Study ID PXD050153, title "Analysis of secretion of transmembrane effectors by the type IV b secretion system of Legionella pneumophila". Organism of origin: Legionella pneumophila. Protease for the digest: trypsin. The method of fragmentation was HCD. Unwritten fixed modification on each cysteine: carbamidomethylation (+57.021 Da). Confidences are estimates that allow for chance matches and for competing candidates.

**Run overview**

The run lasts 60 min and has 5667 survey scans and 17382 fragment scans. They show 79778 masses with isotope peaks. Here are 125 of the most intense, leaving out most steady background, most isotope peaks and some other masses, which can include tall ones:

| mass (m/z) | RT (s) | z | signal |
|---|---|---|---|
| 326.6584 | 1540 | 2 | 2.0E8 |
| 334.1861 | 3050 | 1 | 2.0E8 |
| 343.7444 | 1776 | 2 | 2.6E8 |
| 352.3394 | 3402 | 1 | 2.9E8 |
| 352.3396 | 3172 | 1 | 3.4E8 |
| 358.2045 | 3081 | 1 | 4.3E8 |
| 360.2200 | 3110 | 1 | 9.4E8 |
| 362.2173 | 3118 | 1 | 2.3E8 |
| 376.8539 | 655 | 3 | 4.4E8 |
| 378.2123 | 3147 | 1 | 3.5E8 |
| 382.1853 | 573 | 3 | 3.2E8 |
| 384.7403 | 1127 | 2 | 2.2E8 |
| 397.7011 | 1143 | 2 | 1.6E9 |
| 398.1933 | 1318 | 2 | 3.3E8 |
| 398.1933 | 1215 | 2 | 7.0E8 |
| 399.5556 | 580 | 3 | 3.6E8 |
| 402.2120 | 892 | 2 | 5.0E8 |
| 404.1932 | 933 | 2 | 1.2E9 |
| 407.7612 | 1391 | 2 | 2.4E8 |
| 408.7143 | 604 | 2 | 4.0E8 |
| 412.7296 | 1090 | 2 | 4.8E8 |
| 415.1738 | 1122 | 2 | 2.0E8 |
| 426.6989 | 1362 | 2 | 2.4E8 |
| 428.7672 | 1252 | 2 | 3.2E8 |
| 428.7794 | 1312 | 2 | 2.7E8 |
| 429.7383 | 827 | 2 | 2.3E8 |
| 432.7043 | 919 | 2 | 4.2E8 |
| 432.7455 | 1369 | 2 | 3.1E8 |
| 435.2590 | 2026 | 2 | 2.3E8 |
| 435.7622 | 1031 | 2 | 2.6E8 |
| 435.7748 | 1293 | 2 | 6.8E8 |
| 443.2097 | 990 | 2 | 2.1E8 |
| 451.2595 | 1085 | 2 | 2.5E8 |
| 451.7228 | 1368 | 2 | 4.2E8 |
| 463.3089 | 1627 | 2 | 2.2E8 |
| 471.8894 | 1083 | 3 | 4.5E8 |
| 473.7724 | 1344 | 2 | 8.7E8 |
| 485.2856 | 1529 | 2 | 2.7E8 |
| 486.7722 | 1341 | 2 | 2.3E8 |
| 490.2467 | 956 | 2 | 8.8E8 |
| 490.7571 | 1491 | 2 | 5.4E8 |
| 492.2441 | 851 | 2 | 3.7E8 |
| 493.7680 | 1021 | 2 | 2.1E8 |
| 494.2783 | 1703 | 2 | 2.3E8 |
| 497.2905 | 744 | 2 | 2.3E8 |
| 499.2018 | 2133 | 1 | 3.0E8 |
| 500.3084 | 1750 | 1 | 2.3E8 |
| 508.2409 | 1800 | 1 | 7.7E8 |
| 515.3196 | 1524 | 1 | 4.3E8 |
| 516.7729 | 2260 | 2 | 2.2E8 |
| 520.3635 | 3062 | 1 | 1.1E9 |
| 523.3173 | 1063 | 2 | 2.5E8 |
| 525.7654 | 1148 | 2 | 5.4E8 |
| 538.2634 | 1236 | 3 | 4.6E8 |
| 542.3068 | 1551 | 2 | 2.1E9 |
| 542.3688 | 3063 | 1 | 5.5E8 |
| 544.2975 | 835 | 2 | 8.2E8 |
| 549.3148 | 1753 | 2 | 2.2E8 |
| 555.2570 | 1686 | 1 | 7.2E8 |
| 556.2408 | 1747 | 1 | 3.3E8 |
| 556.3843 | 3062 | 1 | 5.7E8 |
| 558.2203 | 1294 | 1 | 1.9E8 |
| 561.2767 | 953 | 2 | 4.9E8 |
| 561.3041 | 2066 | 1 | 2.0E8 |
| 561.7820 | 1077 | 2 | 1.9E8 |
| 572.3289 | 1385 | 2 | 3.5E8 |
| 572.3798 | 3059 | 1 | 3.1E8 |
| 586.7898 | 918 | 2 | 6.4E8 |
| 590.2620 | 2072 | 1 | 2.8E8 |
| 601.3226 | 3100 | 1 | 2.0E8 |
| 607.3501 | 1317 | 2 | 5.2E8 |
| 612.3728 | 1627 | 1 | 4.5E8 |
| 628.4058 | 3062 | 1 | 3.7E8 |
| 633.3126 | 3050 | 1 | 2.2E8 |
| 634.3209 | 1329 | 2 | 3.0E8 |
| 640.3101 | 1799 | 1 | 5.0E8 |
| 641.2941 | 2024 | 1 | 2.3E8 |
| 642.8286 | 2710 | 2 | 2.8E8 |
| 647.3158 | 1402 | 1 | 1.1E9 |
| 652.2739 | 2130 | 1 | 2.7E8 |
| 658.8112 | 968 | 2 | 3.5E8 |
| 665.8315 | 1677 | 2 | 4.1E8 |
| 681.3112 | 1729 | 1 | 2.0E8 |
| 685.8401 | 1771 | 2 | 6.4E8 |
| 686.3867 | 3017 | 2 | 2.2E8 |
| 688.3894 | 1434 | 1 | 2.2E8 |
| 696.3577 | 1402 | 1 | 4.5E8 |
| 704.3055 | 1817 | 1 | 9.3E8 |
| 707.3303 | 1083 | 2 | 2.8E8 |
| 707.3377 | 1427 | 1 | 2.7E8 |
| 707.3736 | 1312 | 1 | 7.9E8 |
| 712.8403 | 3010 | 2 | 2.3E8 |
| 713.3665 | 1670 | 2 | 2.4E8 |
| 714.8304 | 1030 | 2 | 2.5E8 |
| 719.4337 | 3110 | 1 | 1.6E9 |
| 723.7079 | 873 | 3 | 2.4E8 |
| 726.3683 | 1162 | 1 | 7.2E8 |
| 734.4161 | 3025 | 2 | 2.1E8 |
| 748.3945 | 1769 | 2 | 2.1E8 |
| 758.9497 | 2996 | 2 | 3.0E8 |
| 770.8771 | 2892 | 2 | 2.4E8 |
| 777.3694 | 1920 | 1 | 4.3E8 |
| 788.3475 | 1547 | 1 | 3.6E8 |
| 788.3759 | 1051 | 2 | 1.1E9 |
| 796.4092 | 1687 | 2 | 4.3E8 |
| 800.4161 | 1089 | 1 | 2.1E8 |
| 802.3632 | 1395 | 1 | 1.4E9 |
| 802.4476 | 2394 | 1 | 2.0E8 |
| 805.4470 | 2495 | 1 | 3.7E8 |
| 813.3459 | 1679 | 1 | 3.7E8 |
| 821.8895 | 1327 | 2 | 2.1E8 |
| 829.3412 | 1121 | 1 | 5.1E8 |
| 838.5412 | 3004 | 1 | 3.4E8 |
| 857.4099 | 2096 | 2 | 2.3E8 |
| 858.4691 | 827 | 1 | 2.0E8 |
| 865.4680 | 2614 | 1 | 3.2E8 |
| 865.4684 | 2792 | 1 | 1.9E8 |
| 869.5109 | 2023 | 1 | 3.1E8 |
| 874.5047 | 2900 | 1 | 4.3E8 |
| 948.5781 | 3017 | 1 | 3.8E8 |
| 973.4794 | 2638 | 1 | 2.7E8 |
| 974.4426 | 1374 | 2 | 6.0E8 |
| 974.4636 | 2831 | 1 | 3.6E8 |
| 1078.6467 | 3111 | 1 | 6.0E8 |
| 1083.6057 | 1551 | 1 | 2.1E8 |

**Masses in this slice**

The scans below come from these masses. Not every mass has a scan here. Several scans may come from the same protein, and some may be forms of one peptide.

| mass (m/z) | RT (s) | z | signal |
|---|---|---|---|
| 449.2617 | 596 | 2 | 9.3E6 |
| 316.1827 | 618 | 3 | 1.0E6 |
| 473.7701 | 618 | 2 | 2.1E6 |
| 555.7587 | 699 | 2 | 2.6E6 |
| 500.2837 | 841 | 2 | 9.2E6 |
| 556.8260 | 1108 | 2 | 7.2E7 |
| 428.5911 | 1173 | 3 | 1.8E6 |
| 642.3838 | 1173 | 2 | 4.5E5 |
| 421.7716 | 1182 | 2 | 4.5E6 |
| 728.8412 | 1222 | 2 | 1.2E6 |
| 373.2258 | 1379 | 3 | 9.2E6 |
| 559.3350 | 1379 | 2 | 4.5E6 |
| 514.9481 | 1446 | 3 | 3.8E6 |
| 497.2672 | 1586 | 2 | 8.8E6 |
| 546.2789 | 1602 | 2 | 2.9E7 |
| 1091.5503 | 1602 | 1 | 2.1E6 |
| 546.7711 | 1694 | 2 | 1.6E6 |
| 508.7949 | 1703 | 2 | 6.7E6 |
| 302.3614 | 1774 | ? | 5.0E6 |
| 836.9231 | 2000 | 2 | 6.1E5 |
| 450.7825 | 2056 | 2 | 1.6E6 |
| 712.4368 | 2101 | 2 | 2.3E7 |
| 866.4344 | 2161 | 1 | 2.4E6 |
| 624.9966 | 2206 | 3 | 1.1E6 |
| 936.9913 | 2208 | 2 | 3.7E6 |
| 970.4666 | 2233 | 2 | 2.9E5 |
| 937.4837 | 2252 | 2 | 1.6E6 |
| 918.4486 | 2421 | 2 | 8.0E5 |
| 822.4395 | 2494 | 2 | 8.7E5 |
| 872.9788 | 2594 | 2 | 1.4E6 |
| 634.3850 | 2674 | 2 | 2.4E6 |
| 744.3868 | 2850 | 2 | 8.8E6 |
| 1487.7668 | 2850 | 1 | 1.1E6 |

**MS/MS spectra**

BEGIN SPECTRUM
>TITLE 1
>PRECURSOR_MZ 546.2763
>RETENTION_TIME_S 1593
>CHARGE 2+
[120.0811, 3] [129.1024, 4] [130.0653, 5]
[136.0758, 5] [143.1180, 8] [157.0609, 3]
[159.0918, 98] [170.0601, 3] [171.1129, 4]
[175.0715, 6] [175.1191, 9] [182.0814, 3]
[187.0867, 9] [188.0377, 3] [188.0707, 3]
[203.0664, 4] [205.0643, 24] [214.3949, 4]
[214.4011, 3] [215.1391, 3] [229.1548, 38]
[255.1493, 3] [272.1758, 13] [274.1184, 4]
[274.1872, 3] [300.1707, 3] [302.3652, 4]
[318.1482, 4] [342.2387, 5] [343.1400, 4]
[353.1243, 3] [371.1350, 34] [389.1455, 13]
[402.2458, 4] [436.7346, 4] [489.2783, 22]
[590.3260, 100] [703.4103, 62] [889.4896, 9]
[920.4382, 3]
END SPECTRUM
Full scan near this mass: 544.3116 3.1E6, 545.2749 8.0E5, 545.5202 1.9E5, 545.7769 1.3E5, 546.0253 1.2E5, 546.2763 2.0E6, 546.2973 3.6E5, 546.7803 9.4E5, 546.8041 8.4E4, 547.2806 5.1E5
ID: DSWITSQVR - almost certain
From: BON domain-containing protein (O6C86_11120, A0AAN5T4S9)
Interpreted peaks:
159.0918: W immonium
175.0715: a_2
175.1191: y_1
203.0664: b_2
215.1391: internal IT
272.1758: internal WI-28
274.1184: internal SW
274.1872: y_2
300.1707: internal WI
371.1350: b_3-18
389.1455: b_3
402.2458: y_3
436.7346: y_7-17(2+)
489.2783: y_4
590.3260: y_5
703.4103: y_6
889.4896: y_7

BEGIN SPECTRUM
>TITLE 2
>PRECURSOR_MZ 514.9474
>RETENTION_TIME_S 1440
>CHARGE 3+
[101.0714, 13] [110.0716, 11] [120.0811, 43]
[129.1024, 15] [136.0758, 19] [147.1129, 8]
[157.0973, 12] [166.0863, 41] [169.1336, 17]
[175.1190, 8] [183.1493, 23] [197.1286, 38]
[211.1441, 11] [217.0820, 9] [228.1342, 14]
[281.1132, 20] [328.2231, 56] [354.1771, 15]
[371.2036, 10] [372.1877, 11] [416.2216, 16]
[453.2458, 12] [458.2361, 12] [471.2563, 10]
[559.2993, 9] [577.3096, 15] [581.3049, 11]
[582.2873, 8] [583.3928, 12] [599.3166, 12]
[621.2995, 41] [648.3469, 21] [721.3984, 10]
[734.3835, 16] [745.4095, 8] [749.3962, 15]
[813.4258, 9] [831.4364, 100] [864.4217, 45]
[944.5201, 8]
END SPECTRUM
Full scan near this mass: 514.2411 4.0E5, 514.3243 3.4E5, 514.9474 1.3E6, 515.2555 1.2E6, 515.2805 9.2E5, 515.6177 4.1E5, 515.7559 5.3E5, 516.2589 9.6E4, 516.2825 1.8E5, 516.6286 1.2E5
ID: VGNTVQIPIYSHSK - almost certain
From: Uridine kinase (udk, A0AAN5T0L4)
Interpreted peaks:
101.0714: Q immonium
110.0716: H immonium
129.1024: a_2
136.0758: Y immonium
147.1129: y_1
157.0973: b_2
183.1493: internal IP-28
211.1441: internal IP
228.1342: internal VQ
354.1771: b_4-18
371.2036: y_3
372.1877: b_4
416.2216: y_7(2+)
453.2458: b_5-18
458.2361: y_4
471.2563: b_5
581.3049: b_6-18
582.2873: b_6-17
599.3166: b_6
621.2995: y_5
734.3835: y_6
813.4258: y_7-18
831.4364: y_7
944.5201: y_8

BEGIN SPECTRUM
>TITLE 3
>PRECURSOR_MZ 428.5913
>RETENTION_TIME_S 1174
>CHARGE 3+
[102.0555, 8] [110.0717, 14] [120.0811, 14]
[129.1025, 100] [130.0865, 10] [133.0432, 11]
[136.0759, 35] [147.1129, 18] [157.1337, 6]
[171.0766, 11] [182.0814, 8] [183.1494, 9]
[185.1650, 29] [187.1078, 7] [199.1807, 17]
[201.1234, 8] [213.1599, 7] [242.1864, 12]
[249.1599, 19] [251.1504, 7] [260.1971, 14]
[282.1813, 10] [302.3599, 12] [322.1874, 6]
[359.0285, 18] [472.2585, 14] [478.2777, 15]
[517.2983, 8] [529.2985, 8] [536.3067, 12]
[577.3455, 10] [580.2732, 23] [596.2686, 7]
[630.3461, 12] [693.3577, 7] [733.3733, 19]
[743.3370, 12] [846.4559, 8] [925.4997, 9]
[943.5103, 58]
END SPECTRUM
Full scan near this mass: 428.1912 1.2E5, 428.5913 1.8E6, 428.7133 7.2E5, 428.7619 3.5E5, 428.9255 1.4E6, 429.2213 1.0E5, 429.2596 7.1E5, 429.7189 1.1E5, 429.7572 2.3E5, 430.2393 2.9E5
ID: VLKPLSEQELK - almost certain
From: Replication-associated recombination protein A (JBJ86_14865, A0A129K2L5)
Interpreted peaks:
102.0555: E immonium
129.1025: y_1-18
130.0865: y_1-17
147.1129: y_1
185.1650: a_2
213.1599: b_2
242.1864: y_2-18
260.1971: y_2
472.2585: y_8(2+)
517.2983: y_4
536.3067: y_9(2+)
733.3733: y_6
846.4559: y_7
925.4997: y_8-18
943.5103: y_8

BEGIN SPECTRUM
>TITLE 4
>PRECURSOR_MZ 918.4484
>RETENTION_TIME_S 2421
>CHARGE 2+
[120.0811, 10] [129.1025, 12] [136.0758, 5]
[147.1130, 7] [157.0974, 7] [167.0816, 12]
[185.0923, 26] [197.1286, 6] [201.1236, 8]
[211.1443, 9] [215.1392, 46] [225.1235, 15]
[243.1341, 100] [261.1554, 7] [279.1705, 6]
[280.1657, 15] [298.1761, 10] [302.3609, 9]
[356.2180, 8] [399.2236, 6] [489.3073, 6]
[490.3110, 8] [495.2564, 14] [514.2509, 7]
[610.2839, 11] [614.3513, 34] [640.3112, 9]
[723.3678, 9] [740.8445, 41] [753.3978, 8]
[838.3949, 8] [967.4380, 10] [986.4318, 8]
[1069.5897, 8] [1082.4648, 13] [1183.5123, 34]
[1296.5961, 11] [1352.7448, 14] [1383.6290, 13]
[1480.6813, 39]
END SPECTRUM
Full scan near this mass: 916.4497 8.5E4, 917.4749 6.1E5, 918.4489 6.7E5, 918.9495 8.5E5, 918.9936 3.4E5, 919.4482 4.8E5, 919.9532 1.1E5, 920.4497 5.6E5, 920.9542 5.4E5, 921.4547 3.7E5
ID: ELIPSITDEDIDSFNK - almost certain
From: Peptidoglycan D,D-transpeptidase MrdA (penA, A0A378K5M3)
Interpreted peaks:
120.0811: F immonium
129.1025: y_1-18
147.1130: y_1
157.0974: internal PS-28
167.0816: internal PS-18
185.0923: internal PS
201.1236: internal SI
211.1443: internal IP
215.1392: a_2
225.1235: b_2-18
243.1341: b_2
261.1554: y_2
280.1657: internal IPS-18
298.1761: internal IPS
356.2180: b_3
399.2236: internal PSIT
495.2564: y_4
514.2509: internal PSITD
610.2839: y_5
723.3678: y_6
740.8445: y_13(2+)
838.3949: y_7
967.4380: y_8
1082.4648: y_9
1183.5123: y_10
1296.5961: y_11
1383.6290: y_12
1480.6813: y_13

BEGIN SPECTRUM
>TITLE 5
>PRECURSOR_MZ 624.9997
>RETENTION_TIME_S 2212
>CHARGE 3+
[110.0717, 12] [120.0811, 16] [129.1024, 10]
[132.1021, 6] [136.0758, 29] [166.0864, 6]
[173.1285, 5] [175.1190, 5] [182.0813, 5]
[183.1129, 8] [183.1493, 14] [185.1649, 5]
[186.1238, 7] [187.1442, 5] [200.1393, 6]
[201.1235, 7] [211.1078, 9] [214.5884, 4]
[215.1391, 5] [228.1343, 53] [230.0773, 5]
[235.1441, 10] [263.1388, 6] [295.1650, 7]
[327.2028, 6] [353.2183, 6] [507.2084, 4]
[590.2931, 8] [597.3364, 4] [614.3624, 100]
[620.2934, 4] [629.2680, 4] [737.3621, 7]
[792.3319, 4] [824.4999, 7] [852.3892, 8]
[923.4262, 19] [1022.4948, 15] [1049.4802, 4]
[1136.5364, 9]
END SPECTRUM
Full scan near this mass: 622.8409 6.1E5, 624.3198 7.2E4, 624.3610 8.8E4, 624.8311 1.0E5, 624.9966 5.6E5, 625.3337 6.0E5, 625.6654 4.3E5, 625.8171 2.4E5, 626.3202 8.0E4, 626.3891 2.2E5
ID: VYDEITVDNPIPLTQR - highly likely
From: BON domain-containing protein (O6C86_11120, A0AAN5T4S9)
Interpreted peaks:
136.0758: Y immonium
175.1190: y_1
235.1441: a_2
263.1388: b_2
507.2084: b_4
597.3364: y_5-17
614.3624: y_5
620.2934: b_5
824.4999: y_7
1049.4802: b_9

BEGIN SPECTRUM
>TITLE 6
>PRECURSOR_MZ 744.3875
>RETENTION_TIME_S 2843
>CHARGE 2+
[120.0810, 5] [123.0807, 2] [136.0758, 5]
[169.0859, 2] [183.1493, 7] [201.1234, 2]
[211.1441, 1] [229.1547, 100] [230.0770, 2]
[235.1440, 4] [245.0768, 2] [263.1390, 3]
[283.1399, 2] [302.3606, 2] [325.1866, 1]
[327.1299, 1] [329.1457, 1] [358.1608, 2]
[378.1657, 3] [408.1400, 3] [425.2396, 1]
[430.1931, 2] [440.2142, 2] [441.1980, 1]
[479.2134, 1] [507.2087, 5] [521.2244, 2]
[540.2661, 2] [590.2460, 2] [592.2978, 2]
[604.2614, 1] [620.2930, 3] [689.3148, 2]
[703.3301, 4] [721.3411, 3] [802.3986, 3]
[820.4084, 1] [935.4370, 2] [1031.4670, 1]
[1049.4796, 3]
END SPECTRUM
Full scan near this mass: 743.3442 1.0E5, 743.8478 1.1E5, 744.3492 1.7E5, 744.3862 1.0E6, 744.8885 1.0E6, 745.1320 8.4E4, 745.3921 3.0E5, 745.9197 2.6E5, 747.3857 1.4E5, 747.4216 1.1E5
Compared with scan 5, the neutral mass is about 385.22 Da lighter. Recurring here: scan 5's b_2, b_4, b_5 and b_9.
ID: VYDEITVDNPIPL - almost certain
From: BON domain-containing protein (O6C86_11120, A0AAN5T4S9)
Interpreted peaks:
136.0758: Y immonium
201.1234: internal TV
211.1441: y_2-18
229.1547: y_2
230.0770: internal DN
235.1440: a_2
245.0768: internal DE
263.1390: b_2
325.1866: internal NPI
327.1299: internal DNP
329.1457: internal VDN
358.1608: internal DEI
378.1657: b_3
408.1400: internal YDE
430.1931: internal TVDN
440.2142: internal DNPI
479.2134: a_4
507.2087: b_4
521.2244: internal YDEI
592.2978: a_5
620.2930: b_5
703.3301: b_6-18
721.3411: b_6
802.3986: b_7-18
820.4084: b_7
935.4370: b_8
1031.4670: b_9-18
1049.4796: b_9

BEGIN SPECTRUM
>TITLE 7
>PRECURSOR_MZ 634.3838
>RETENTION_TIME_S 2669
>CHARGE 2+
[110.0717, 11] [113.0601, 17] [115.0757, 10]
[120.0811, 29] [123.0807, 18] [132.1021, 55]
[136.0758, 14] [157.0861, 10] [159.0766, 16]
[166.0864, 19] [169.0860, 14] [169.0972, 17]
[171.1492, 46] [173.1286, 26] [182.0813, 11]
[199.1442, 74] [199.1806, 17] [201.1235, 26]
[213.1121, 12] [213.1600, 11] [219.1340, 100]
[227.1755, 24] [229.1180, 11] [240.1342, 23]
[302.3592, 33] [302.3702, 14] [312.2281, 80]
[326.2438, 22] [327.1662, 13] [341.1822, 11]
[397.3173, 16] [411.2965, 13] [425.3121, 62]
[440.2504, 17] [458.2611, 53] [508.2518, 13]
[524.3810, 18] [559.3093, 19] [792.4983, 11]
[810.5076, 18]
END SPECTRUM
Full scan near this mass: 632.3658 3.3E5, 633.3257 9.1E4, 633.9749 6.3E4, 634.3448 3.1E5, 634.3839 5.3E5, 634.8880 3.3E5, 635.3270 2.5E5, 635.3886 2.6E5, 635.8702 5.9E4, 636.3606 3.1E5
ID: VVLLVGQTPAASL - almost certain
From: BON domain-containing protein (O6C86_11120, A0AAN5T4S9)
Interpreted peaks:
132.1021: y_1
159.0766: internal AS
169.0972: internal PA
171.1492: a_2
199.1442: b_2
199.1806: internal LL-28
201.1235: y_2-18
213.1600: internal VL
219.1340: y_2
227.1755: internal LL
240.1342: internal PAA
312.2281: b_3
326.2438: internal VLL
327.1662: internal QTP
341.1822: internal TPAA
397.3173: a_4
425.3121: b_4
440.2504: y_5-18
458.2611: y_5
524.3810: b_5
559.3093: y_6
792.4983: b_8-18
810.5076: b_8

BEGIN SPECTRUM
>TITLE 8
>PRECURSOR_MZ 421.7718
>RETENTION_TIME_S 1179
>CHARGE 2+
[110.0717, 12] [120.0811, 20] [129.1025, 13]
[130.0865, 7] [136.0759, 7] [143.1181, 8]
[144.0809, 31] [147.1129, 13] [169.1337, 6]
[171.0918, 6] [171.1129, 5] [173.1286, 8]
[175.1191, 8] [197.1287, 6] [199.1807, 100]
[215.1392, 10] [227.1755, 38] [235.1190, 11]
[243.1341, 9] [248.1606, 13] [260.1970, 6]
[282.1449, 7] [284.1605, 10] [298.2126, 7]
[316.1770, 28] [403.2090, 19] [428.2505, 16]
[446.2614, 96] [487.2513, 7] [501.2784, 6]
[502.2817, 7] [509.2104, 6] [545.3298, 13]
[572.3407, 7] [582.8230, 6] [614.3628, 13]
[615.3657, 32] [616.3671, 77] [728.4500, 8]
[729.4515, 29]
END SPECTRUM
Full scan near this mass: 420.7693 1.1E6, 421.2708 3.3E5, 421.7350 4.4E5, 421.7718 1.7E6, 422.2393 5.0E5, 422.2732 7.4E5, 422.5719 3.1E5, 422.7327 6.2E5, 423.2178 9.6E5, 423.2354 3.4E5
ID: ILAVPTTK - almost certain
From: Inorganic pyrophosphatase (ppa, O34955)
Interpreted peaks:
129.1025: y_1-18
130.0865: y_1-17
143.1181: internal AV-28
147.1129: y_1
169.1337: internal VP-28
171.1129: internal AV
197.1287: internal VP
199.1807: a_2
227.1755: b_2
248.1606: y_2
298.2126: b_3
428.2505: y_4-18
446.2614: y_4
545.3298: y_5
616.3671: y_6
729.4515: y_7

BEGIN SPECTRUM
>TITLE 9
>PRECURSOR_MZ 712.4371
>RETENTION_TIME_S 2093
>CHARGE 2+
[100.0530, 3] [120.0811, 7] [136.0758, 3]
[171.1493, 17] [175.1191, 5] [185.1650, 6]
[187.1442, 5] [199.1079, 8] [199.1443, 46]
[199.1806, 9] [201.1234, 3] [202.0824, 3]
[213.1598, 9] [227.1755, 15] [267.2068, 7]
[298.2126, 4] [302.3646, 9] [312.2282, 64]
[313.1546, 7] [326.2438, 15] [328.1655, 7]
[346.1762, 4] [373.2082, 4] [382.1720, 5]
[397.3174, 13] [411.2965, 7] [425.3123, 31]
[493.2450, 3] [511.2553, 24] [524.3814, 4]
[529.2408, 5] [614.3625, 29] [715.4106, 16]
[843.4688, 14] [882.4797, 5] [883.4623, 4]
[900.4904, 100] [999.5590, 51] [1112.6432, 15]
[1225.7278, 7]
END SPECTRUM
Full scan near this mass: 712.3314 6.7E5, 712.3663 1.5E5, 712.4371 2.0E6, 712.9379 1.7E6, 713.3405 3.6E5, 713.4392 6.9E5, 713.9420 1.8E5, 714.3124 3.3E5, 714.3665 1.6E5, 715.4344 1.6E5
Relative to scan 7, this peptide measures about 156.11 Da heavier. Recurring here: scan 7's b_2, b_3, b_4 and b_5. Moved by the same mass: that scan's y_5 to 614.3625 (y_6 here), y_6 to 715.4106 (y_7 here).
ID: VVLLVGQTPAASLR - almost certain
From: BON domain-containing protein (O6C86_11120, A0AAN5T4S9)
Interpreted peaks:
171.1493: a_2
175.1191: y_1
185.1650: internal VL-28
199.1079: internal TP
199.1443: b_2
199.1806: internal LL-28
201.1234: internal SL
213.1598: internal VL
227.1755: internal LL
312.2282: b_3
326.2438: internal VLL
397.3174: a_4
425.3123: b_4
524.3814: b_5
614.3625: y_6
715.4106: y_7
843.4688: y_8
882.4797: y_9-18
883.4623: y_9-17
900.4904: y_9
999.5590: y_10
1112.6432: y_11
1225.7278: y_12

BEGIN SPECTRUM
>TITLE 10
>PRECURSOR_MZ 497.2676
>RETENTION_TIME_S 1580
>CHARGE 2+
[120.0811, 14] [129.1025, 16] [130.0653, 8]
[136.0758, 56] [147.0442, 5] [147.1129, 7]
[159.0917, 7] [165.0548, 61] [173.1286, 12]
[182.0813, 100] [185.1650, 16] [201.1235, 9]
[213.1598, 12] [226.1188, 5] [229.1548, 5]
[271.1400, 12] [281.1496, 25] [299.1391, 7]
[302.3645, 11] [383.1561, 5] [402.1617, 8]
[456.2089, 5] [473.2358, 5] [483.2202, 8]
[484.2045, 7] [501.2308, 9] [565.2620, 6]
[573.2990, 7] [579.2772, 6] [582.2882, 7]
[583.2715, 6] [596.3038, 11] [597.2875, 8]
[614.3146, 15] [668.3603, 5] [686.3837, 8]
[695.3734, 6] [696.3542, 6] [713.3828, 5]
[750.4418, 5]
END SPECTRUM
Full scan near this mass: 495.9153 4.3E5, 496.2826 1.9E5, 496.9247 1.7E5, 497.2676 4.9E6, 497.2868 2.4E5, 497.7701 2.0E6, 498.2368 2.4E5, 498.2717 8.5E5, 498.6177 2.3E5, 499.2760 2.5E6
ID: IVTENGVVY - almost certain
From: BON domain-containing protein (O6C86_11120, A0AAN5T4S9)
Interpreted peaks:
136.0758: Y immonium
173.1286: internal VT-28
182.0813: y_1
185.1650: a_2
201.1235: internal VT
213.1598: b_2
271.1400: internal NGV
281.1496: y_2
402.1617: internal TENG
596.3038: b_6-18
597.2875: b_6-17
614.3146: b_6
695.3734: b_7-18
696.3542: b_7-17
713.3828: b_7

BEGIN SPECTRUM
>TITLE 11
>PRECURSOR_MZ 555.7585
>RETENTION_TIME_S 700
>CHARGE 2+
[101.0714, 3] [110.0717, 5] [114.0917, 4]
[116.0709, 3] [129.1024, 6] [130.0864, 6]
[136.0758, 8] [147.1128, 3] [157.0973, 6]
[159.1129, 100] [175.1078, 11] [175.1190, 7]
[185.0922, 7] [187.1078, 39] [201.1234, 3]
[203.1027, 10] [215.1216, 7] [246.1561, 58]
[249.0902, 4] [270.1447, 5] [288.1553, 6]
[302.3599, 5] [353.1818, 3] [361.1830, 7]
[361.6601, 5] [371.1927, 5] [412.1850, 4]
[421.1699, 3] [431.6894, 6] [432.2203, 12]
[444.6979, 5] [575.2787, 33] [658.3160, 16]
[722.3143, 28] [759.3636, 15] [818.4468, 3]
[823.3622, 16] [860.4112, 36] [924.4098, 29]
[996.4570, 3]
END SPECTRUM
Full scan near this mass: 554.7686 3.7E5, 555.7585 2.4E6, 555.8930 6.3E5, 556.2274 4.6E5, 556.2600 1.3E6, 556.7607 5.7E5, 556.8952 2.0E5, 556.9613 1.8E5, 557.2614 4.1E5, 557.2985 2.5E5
ID: SVTTM[Oxidation]E[Methyl]ADAR - highly likely
From: BON domain-containing protein (O6C86_11120, A0AAN5T4S9)
Interpreted peaks:
159.1129: a_2
175.1078: internal TT-28
175.1190: y_1
185.0922: internal TT-18
187.1078: b_2
201.1234: internal VT
203.1027: internal TT
246.1561: y_2
249.0902: internal TM[Oxidation]
270.1447: b_3-18
288.1553: b_3
361.1830: y_3
361.6601: y_6(2+)
371.1927: b_4-18
412.1850: y_7(2+)
432.2203: y_4
575.2787: y_5
658.3160: y_6-64
722.3143: y_6
759.3636: y_7-64
823.3622: y_7
860.4112: y_8-64
924.4098: y_8

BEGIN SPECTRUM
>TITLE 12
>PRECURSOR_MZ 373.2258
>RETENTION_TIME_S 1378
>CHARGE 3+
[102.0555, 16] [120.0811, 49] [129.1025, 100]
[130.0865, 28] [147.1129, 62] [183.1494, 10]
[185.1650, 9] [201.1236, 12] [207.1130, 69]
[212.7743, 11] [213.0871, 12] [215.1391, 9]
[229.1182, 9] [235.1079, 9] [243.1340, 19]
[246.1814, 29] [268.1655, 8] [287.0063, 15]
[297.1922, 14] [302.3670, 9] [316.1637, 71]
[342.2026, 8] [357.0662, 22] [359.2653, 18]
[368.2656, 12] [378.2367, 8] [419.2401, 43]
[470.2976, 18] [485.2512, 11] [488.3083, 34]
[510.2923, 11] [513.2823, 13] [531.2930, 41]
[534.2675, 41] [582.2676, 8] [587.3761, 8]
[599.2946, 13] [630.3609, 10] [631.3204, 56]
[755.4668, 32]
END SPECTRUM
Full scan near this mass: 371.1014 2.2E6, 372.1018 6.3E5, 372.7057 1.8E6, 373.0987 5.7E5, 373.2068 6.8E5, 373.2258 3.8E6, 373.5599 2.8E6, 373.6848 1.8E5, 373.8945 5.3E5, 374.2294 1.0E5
ID: SFKPAVELVK - almost certain
From: Rieske (2Fe-2S) protein (ndoA, A0A378KBT7)
Interpreted peaks:
102.0555: E immonium
120.0811: F immonium
129.1025: y_1-18
130.0865: y_1-17
147.1129: y_1
201.1236: internal VE-28
207.1130: a_2
215.1391: internal EL-28
229.1182: internal VE
235.1079: b_2
243.1340: internal EL
246.1814: y_2
268.1655: internal PAV
297.1922: internal KPA
342.2026: internal VEL
359.2653: y_3
378.2367: y_7(2+)
470.2976: y_4-18
488.3083: y_4
510.2923: internal PAVEL
513.2823: b_5-18
531.2930: b_5
587.3761: y_5
630.3609: b_6
755.4668: y_7

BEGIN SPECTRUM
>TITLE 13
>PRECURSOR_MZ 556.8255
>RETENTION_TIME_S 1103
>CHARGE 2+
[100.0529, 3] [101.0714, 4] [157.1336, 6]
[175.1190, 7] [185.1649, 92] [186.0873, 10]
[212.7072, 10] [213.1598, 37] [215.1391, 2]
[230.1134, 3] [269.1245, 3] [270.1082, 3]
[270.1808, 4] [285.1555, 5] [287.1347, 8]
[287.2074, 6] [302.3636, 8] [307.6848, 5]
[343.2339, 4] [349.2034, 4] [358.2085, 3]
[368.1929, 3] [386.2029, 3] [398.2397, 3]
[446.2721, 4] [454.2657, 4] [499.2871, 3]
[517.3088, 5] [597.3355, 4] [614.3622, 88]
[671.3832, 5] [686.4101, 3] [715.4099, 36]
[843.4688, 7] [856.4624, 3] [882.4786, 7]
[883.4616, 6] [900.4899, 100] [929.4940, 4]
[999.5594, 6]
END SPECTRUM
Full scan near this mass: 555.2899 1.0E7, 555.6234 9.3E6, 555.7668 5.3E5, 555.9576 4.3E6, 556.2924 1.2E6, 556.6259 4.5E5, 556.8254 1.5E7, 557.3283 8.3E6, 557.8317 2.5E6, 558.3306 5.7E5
Compared with scan 9, this peptide measures about 311.22 Da lighter. Shared peaks include that scan's y_1, y_6, y_7, y_8, y_9 and y_10. Moved by the same mass: scan 9's b_5 to 213.1598 (b_2 here).
ID: LVGQTPAASLR - almost certain
From: BON domain-containing protein (O6C86_11120, A0AAN5T4S9)
Interpreted peaks:
101.0714: Q immonium
175.1190: y_1
185.1649: a_2
186.0873: internal GQ
213.1598: b_2
230.1134: internal QT
269.1245: internal GQT-18
270.1808: b_3
285.1555: internal VGQ
287.1347: internal GQT
307.6848: y_6(2+)
349.2034: y_7-18(2+)
358.2085: y_7(2+)
386.2029: internal VGQT
398.2397: b_4
446.2721: y_4
499.2871: b_5
517.3088: y_5
597.3355: y_6-17
614.3622: y_6
715.4099: y_7
843.4688: y_8
882.4786: y_9-18
883.4616: y_9-17
900.4899: y_9
999.5594: y_10

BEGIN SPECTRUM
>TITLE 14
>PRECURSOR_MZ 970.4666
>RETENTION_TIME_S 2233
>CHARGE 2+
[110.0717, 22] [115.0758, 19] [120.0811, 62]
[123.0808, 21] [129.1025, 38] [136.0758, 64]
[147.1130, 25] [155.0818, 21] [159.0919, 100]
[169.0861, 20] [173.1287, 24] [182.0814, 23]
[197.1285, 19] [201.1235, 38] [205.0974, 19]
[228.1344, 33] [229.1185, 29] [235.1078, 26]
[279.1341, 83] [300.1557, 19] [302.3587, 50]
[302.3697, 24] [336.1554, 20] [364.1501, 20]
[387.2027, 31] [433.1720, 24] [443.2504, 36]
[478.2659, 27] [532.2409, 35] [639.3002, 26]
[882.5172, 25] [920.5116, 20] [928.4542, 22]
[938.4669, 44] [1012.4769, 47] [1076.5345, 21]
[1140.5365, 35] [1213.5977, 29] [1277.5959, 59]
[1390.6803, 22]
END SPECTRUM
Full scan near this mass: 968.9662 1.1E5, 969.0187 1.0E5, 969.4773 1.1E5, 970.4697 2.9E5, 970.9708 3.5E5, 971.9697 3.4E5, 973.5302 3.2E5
ID: SFESVIHQYETTVRPM[Oxidation] - highly likely
From: Uridine kinase (udk, A0AAN5T0L4)
Interpreted peaks:
110.0717: H immonium
120.0811: F immonium
136.0758: Y immonium
235.1078: b_2
336.1554: a_3
364.1501: b_3
433.1720: b_4-18
532.2409: b_5-18
639.3002: y_10(2+)
928.4542: b_8
938.4669: precursor-64(2+)
1012.4769: y_8
1076.5345: y_9-64
1140.5365: y_9
1213.5977: y_10-64
1277.5959: y_10
1390.6803: y_11

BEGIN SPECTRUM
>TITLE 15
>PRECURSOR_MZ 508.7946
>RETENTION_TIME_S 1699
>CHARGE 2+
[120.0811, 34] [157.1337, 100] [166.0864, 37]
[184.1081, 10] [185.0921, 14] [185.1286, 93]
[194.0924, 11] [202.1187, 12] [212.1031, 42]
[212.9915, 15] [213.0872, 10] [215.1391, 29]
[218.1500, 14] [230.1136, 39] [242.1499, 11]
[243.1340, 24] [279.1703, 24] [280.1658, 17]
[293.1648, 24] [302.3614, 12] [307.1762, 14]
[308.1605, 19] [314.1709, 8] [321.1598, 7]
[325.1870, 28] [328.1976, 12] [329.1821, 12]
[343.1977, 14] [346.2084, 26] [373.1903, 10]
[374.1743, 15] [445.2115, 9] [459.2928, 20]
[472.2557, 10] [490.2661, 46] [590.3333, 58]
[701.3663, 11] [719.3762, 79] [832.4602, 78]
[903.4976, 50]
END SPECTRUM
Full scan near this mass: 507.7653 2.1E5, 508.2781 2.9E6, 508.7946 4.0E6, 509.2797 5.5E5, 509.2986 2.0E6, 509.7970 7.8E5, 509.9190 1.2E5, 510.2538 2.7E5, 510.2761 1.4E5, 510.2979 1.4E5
ID: IAIEMIQAK - almost certain
From: Uridine kinase (udk, A0AAN5T0L4)
Interpreted peaks:
157.1337: a_2
185.1286: b_2
215.1391: internal IE-28
218.1500: y_2
242.1499: internal IQ
243.1340: internal IE
314.1709: internal AIE
328.1976: y_3-18
329.1821: y_3-17
346.2084: y_3
373.1903: internal MIQ
374.1743: internal IEM
445.2115: internal AIEM
459.2928: y_4
590.3333: y_5
701.3663: y_6-18
719.3762: y_6
832.4602: y_7
903.4976: y_8

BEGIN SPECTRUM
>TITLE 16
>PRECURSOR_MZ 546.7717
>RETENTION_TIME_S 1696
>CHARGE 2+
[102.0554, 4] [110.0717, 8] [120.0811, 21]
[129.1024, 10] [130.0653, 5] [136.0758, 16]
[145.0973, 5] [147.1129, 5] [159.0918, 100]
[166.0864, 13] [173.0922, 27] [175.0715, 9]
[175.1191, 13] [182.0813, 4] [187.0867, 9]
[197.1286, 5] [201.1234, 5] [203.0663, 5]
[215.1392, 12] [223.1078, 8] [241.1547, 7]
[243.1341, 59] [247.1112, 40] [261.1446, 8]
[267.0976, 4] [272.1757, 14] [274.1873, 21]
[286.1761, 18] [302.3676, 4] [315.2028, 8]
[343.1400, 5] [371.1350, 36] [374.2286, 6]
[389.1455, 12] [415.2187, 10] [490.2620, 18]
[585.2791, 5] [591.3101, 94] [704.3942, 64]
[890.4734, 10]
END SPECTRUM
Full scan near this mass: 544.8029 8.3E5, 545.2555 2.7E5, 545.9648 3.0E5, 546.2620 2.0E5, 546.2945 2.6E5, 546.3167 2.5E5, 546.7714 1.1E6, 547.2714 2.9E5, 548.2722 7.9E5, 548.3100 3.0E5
Against scan 1, the neutral mass is about 0.99 Da heavier. Recurring here: scan 1's b_2, b_3, y_1 and y_2. Shifted by that mass: that scan's y_4 to 490.2620, y_5 to 591.3101, y_6 to 704.3942, y_7 to 890.4734.
ID: DSWITSQ[Deamidated]VR - almost certain
From: BON domain-containing protein (O6C86_11120, A0AAN5T4S9)
Interpreted peaks:
159.0918: W immonium
175.0715: a_2
175.1191: y_1
197.1286: internal IT-18
203.0663: b_2
215.1392: internal IT
274.1873: y_2
371.1350: b_3-18
389.1455: b_3
490.2620: y_4
591.3101: y_5
704.3942: y_6
890.4734: y_7

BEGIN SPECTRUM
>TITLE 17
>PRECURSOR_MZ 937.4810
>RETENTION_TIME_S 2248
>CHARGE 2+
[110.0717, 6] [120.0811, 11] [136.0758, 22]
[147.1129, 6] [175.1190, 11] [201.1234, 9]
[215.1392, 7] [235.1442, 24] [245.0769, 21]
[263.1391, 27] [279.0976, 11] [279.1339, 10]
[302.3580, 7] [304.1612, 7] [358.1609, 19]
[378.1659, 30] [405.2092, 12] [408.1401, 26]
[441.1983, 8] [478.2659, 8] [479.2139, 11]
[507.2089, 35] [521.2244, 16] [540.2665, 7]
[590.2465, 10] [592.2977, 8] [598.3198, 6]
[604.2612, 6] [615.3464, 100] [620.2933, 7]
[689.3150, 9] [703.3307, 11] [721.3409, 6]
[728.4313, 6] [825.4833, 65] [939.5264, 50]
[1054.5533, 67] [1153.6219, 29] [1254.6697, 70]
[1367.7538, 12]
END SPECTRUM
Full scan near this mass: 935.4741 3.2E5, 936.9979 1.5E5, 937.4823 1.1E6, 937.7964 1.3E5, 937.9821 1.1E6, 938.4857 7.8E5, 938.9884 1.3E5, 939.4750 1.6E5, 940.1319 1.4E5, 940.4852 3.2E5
Against scan 5, the neutral mass is about 0.97 Da heavier. Recurring here: scan 5's b_2, b_4, b_5 and y_1. Shifted by that mass: that scan's y_5 to 615.3464, y_7 to 825.4833.
ID: VYDEITVDNPIPLTQ[Deamidated]R - almost certain
From: BON domain-containing protein (O6C86_11120, A0AAN5T4S9)
Interpreted peaks:
136.0758: Y immonium
175.1190: y_1
201.1234: internal TV
215.1392: internal IT
235.1442: a_2
245.0769: internal DE
263.1391: b_2
279.0976: internal YD
304.1612: y_2
358.1609: internal DEI
378.1659: b_3
405.2092: y_3
408.1401: internal YDE
479.2139: a_4
507.2089: b_4
521.2244: internal YDEI
592.2977: a_5
598.3198: y_5-17
615.3464: y_5
620.2933: b_5
703.3307: b_6-18
721.3409: b_6
728.4313: y_6
825.4833: y_7
939.5264: y_8
1054.5533: y_9
1153.6219: y_10
1254.6697: y_11
1367.7538: y_12

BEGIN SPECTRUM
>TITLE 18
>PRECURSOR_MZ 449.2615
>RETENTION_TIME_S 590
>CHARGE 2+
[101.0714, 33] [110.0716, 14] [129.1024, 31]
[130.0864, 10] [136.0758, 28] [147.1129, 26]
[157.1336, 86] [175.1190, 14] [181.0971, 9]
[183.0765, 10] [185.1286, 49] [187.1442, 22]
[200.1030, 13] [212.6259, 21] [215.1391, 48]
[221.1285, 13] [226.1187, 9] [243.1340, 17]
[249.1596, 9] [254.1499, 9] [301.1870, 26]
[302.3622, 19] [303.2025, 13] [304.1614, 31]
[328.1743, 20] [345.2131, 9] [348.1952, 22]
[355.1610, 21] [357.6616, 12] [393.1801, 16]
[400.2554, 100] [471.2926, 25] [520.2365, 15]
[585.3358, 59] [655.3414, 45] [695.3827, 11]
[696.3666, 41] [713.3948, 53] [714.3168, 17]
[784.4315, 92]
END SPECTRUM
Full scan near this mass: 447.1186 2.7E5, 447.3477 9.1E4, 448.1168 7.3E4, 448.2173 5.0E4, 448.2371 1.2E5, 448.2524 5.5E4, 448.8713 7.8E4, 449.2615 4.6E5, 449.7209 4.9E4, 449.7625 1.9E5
ID: IAQNAPGVK - almost certain
From: BON domain-containing protein (O6C86_11120, A0AAN5T4S9)
Interpreted peaks:
101.0714: Q immonium
129.1024: y_1-18
130.0864: y_1-17
147.1129: y_1
157.1336: a_2
185.1286: b_2
200.1030: internal AQ
226.1187: internal APG
254.1499: internal PGV
303.2025: y_3
400.2554: y_4
471.2926: y_5
585.3358: y_6
696.3666: y_7-17
713.3948: y_7
784.4315: y_8

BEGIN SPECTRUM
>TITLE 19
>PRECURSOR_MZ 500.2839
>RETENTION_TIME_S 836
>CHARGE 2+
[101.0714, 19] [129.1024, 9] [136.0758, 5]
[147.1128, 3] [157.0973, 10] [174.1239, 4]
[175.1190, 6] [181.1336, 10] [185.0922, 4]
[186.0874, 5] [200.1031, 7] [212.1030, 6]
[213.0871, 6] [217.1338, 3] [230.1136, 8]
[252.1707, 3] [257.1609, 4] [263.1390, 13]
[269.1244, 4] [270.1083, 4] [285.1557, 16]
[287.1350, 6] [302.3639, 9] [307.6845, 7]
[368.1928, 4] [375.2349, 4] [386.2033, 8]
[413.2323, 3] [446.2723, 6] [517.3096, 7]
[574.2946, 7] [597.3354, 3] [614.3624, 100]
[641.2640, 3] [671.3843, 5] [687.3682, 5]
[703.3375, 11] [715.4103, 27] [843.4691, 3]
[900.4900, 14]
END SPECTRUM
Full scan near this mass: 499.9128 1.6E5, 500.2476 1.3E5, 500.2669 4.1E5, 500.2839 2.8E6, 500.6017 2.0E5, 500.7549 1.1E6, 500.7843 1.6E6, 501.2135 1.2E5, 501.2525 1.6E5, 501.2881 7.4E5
Compared with scan 13, this peptide measures about 113.08 Da lighter. The peaks in common include scan 13's y_1, y_4, y_5, y_6, y_6(2+), y_7, y_8 and y_9. Moved by the same mass: that scan's b_3 to 157.0973 (b_2 here), b_4 to 285.1557 (b_3 here), b_5 to 386.2033 (b_4 here).
ID: VGQTPAASLR - almost certain
From: BON domain-containing protein (O6C86_11120, A0AAN5T4S9)
Interpreted peaks:
101.0714: Q immonium
129.1024: a_2
157.0973: b_2
175.1190: y_1
186.0874: internal GQ
212.1030: internal QT-18
230.1136: internal QT
257.1609: a_3
269.1244: internal GQT-18
285.1557: b_3
287.1350: internal GQT
307.6845: y_6(2+)
368.1928: b_4-18
375.2349: y_3
386.2033: b_4
413.2323: y_8-18(2+)
446.2723: y_4
517.3096: y_5
597.3354: y_6-17
614.3624: y_6
715.4103: y_7
843.4691: y_8
900.4900: y_9

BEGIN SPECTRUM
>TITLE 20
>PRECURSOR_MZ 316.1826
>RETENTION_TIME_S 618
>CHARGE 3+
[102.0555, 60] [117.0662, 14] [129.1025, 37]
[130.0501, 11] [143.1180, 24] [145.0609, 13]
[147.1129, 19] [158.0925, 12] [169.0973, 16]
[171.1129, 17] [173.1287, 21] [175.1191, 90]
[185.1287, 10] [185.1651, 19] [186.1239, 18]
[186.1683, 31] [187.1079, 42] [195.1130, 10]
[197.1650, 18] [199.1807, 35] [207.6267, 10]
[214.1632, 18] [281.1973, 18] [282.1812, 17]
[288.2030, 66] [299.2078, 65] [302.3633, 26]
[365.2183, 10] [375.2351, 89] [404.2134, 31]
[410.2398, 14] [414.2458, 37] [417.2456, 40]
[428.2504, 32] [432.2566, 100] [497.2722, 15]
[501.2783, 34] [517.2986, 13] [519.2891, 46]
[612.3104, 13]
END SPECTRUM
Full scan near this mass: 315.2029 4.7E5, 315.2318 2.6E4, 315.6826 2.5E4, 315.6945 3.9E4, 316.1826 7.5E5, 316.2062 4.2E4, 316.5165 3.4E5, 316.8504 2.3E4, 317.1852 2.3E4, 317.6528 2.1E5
ID: KGLESGSIR - almost certain
From: BON domain-containing protein (O6C86_11120, A0AAN5T4S9)
Interpreted peaks:
102.0555: E immonium
117.0662: internal SG-28
143.1180: internal GL-28
145.0609: internal SG
158.0925: y_1-17
169.0973: b_2-17
171.1129: internal GL
175.1191: y_1
186.1239: b_2
207.6267: y_4-18(2+)
281.1973: b_3-18
282.1812: b_3-17
288.2030: y_2
299.2078: b_3
375.2351: y_3
410.2398: b_4-18
414.2458: y_4-18
428.2504: b_4
432.2566: y_4
497.2722: b_5-18
501.2783: y_5-18
519.2891: y_5

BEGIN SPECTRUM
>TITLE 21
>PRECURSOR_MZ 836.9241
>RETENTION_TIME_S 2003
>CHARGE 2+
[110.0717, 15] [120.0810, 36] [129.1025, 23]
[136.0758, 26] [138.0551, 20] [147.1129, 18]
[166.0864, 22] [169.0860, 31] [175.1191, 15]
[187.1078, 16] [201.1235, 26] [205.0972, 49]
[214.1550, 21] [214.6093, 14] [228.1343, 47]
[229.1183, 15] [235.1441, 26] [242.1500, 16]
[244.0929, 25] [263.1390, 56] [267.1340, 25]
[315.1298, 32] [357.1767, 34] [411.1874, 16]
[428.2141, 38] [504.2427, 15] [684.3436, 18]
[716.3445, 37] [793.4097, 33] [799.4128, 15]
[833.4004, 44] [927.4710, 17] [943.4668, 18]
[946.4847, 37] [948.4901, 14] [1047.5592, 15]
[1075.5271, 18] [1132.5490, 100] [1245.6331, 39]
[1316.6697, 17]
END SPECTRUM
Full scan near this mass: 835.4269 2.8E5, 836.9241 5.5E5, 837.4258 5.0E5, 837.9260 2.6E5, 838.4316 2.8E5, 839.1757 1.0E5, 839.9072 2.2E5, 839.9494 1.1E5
ID: INEALGEITLDEEAR - almost certain
From: UDP-N-acetylmuramyl peptide synthase (C3928_14255, A0A2S6EVB7)
Interpreted peaks:
175.1191: y_1
228.1343: b_2
242.1500: internal ALG
315.1298: internal NEA
357.1767: b_3
411.1874: b_4-17
428.2141: b_4
504.2427: y_4
833.4004: y_7
946.4847: y_8
1075.5271: y_9
1132.5490: y_10
1245.6331: y_11
1316.6697: y_12

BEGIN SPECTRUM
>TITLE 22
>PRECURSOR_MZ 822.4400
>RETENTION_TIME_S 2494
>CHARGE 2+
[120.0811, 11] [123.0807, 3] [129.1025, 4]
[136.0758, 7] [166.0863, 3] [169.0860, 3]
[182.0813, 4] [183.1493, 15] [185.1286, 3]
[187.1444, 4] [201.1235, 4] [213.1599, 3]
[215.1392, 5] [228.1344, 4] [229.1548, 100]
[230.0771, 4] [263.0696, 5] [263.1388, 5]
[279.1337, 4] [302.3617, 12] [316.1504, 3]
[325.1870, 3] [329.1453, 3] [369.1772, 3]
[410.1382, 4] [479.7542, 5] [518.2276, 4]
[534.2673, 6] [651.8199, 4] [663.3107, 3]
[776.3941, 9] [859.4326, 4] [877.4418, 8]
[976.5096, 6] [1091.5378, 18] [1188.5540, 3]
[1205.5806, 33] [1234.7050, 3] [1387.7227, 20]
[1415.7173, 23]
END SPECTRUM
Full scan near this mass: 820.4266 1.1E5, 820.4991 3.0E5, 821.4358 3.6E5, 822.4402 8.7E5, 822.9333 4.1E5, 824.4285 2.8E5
Against scan 6, this peptide measures about 156.11 Da heavier. Recurring here: scan 6's y_2. Moved by the same mass: scan 6's b_3 to 534.2673 (b_4 here), b_4 to 663.3107 (b_5 here), b_5 to 776.3941 (b_6 here), b_6 to 877.4418 (b_7 here), b_7 to 976.5096 (b_8 here).
ID: RVYDEITVDNPIPL - almost certain
From: BON domain-containing protein (O6C86_11120, A0AAN5T4S9)
Interpreted peaks:
136.0758: Y immonium
187.1444: internal IT-28
201.1235: internal TV
215.1392: internal IT
229.1548: y_2
230.0771: internal DN
263.1388: internal VY
316.1504: internal TVD
325.1870: internal NPI
329.1453: internal VDN
479.7542: b_8-18(2+)
534.2673: b_4
651.8199: b_11(2+)
663.3107: b_5
776.3941: b_6
859.4326: b_7-18
877.4418: b_7
976.5096: b_8
1091.5378: b_9
1188.5540: b_10-17
1205.5806: b_10
1387.7227: a_12
1415.7173: b_12

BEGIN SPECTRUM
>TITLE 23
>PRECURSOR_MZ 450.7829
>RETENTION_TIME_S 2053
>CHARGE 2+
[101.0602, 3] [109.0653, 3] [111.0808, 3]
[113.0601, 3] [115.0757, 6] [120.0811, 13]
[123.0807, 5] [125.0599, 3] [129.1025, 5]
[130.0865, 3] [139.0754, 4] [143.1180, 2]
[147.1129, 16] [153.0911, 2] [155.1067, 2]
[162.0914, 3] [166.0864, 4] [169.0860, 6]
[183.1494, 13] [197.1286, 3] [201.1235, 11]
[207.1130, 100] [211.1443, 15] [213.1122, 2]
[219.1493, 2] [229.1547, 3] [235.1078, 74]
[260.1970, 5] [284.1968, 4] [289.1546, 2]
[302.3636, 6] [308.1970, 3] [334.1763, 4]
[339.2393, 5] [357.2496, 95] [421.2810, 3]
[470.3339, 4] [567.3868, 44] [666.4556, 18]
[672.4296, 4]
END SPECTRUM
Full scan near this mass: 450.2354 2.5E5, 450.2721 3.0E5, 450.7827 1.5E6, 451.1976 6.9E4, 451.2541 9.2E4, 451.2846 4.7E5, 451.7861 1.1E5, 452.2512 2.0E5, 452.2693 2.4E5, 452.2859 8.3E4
ID: SFVPIPIK - almost certain
From: Peptidoglycan D,D-transpeptidase MrdA (penA, A0A378K5M3)
Interpreted peaks:
120.0811: F immonium
129.1025: y_1-18
130.0865: y_1-17
147.1129: y_1
183.1494: internal PI-28
197.1286: internal VP
207.1130: a_2
211.1443: internal PI
235.1078: b_2
260.1970: y_2
284.1968: y_5(2+)
308.1970: internal PIP
334.1763: b_3
339.2393: y_3-18
357.2496: y_3
421.2810: internal PIPI
470.3339: y_4
567.3868: y_5
666.4556: y_6

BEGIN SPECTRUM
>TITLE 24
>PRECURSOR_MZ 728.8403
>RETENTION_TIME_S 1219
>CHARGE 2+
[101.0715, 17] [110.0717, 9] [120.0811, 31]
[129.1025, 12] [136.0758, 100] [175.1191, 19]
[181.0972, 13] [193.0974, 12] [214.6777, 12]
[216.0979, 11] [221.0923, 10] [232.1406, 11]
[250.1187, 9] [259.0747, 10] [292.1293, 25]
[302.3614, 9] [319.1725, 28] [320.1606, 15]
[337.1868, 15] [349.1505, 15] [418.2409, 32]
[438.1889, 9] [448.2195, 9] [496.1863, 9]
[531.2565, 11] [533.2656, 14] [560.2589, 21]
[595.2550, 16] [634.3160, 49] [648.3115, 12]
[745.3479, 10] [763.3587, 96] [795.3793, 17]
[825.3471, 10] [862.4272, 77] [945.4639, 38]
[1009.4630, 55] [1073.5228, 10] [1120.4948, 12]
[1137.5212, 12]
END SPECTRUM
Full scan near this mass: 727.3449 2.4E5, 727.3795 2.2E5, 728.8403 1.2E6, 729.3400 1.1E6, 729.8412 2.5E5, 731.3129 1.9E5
ID: VGYQM[Oxidation]VETDVSGR - almost certain
From: Peptidoglycan D,D-transpeptidase MrdA (penA, A0A378K5M3)
Interpreted peaks:
101.0715: Q immonium
129.1025: a_2
136.0758: Y immonium
175.1191: y_1
193.0974: internal GY-28
221.0923: internal GY
232.1406: y_2
292.1293: internal YQ
319.1725: y_3
320.1606: b_3
349.1505: internal GYQ
418.2409: y_4
448.2195: b_4
496.1863: internal GYQM[Oxidation]
531.2565: b_5-64
533.2656: y_5
560.2589: y_10-18(2+)
595.2550: b_5
634.3160: y_6
745.3479: y_7-18
763.3587: y_7
862.4272: y_8
945.4639: y_9-64
1009.4630: y_9
1073.5228: y_10-64
1120.4948: b_10-18
1137.5212: y_10

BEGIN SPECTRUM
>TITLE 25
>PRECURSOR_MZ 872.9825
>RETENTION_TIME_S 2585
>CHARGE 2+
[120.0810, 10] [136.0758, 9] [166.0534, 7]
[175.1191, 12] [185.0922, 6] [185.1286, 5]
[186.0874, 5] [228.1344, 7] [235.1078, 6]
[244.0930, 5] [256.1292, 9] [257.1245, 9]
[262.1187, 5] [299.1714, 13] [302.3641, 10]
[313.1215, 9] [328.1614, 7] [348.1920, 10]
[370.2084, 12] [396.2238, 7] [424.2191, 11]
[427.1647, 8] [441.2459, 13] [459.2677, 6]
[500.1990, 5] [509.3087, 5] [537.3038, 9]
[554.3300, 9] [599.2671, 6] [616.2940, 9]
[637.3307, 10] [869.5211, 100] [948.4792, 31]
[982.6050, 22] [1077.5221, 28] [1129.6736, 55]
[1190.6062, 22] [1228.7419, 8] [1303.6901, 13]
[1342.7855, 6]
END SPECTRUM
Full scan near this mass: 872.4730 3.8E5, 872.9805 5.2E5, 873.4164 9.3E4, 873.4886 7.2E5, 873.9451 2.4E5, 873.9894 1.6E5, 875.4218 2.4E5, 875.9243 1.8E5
ID: TTAENVFIPITVGGGIR - highly likely
From: Imidazole glycerol phosphate synthase subunit HisF (hisF, Q9RDX2)
Interpreted peaks:
120.0810: F immonium
175.1191: y_1
185.0922: b_2-18
228.1344: internal GGI
244.0930: internal EN
256.1292: b_3-18
459.2677: y_5
500.1990: b_5-17
599.2671: b_6-17
616.2940: b_6
869.5211: y_9
982.6050: y_10
1129.6736: y_11
1228.7419: y_12
1342.7855: y_13

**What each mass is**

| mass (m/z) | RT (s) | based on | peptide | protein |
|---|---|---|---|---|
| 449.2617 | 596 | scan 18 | IAQNAPGVK | BON domain-containing protein (A0AAN5T4S9) |
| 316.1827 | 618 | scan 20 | KGLESGSIR | BON domain-containing protein (A0AAN5T4S9) |
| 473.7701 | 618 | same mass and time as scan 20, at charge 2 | KGLESGSIR | BON domain-containing protein (A0AAN5T4S9) |
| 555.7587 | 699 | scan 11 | SVTTM[Oxidation]E[Methyl]ADAR | BON domain-containing protein (A0AAN5T4S9) |
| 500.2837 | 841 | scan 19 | VGQTPAASLR | BON domain-containing protein (A0AAN5T4S9) |
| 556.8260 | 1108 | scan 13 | LVGQTPAASLR | BON domain-containing protein (A0AAN5T4S9) |
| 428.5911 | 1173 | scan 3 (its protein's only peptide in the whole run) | VLKPLSEQELK | Replication-associated recombination protein A (A0A129K2L5) (rests on one peptide) |
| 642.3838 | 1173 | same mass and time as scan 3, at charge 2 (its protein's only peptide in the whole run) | VLKPLSEQELK | Replication-associated recombination protein A (A0A129K2L5) (rests on one peptide) |
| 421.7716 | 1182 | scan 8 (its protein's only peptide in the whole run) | ILAVPTTK | ppa (rests on one peptide) |
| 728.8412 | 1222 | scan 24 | VGYQM[Oxidation]VETDVSGR | penA |
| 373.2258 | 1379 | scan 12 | SFKPAVELVK | ndoA |
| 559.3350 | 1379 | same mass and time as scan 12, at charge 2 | SFKPAVELVK | ndoA |
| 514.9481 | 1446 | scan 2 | VGNTVQIPIYSHSK | udk |
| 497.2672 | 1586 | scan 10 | IVTENGVVY | BON domain-containing protein (A0AAN5T4S9) |
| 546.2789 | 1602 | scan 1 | DSWITSQVR | BON domain-containing protein (A0AAN5T4S9) |
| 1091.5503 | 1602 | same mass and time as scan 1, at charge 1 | DSWITSQVR | BON domain-containing protein (A0AAN5T4S9) |
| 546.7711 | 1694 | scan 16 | DSWITSQ[Deamidated]VR | BON domain-containing protein (A0AAN5T4S9) |
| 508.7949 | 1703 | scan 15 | IAIEMIQAK | udk |
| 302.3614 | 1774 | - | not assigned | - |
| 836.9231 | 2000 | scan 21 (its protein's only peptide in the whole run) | INEALGEITLDEEAR | UDP-N-acetylmuramyl peptide synthase (A0A2S6EVB7) (rests on one peptide) |
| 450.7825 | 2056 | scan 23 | SFVPIPIK | penA |
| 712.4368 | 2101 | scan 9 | VVLLVGQTPAASLR | BON domain-containing protein (A0AAN5T4S9) |
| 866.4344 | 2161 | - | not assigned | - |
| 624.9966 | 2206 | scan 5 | VYDEITVDNPIPLTQR | BON domain-containing protein (A0AAN5T4S9) |
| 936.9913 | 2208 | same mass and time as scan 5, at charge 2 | VYDEITVDNPIPLTQR | BON domain-containing protein (A0AAN5T4S9) |
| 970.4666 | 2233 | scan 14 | SFESVIHQYETTVRPM[Oxidation] | udk |
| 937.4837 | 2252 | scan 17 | VYDEITVDNPIPLTQ[Deamidated]R | BON domain-containing protein (A0AAN5T4S9) |
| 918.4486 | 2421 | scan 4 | ELIPSITDEDIDSFNK | penA |
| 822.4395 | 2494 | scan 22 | RVYDEITVDNPIPL | BON domain-containing protein (A0AAN5T4S9) |
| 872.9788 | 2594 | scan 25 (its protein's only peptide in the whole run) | TTAENVFIPITVGGGIR | hisF (rests on one peptide) |
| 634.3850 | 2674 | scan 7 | VVLLVGQTPAASL | BON domain-containing protein (A0AAN5T4S9) |
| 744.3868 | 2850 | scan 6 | VYDEITVDNPIPL | BON domain-containing protein (A0AAN5T4S9) |
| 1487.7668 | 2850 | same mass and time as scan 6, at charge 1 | VYDEITVDNPIPL | BON domain-containing protein (A0AAN5T4S9) |

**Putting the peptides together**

- Scans 1, 5, 6, 7, 9, 10, 11, 13, 16, 17, 18, 19, 20 and 22: 12 peptides of BON domain-containing protein (O6C86_11120, A0AAN5T4S9). These scans cover residues 40-49, 77-90, 96-121, 124-132 and 139-156 of its 190 residues.
- Scans 2, 14 and 15: 3 peptides of Uridine kinase (udk, A0AAN5T0L4). These scans cover residues 107-120, 181-196 and 220-228 of its 240 residues.
- Scans 4, 23 and 24: 3 peptides of Peptidoglycan D,D-transpeptidase MrdA (penA, A0A378K5M3). These scans cover residues 107-122, 129-136 and 219-231 of its 617 residues.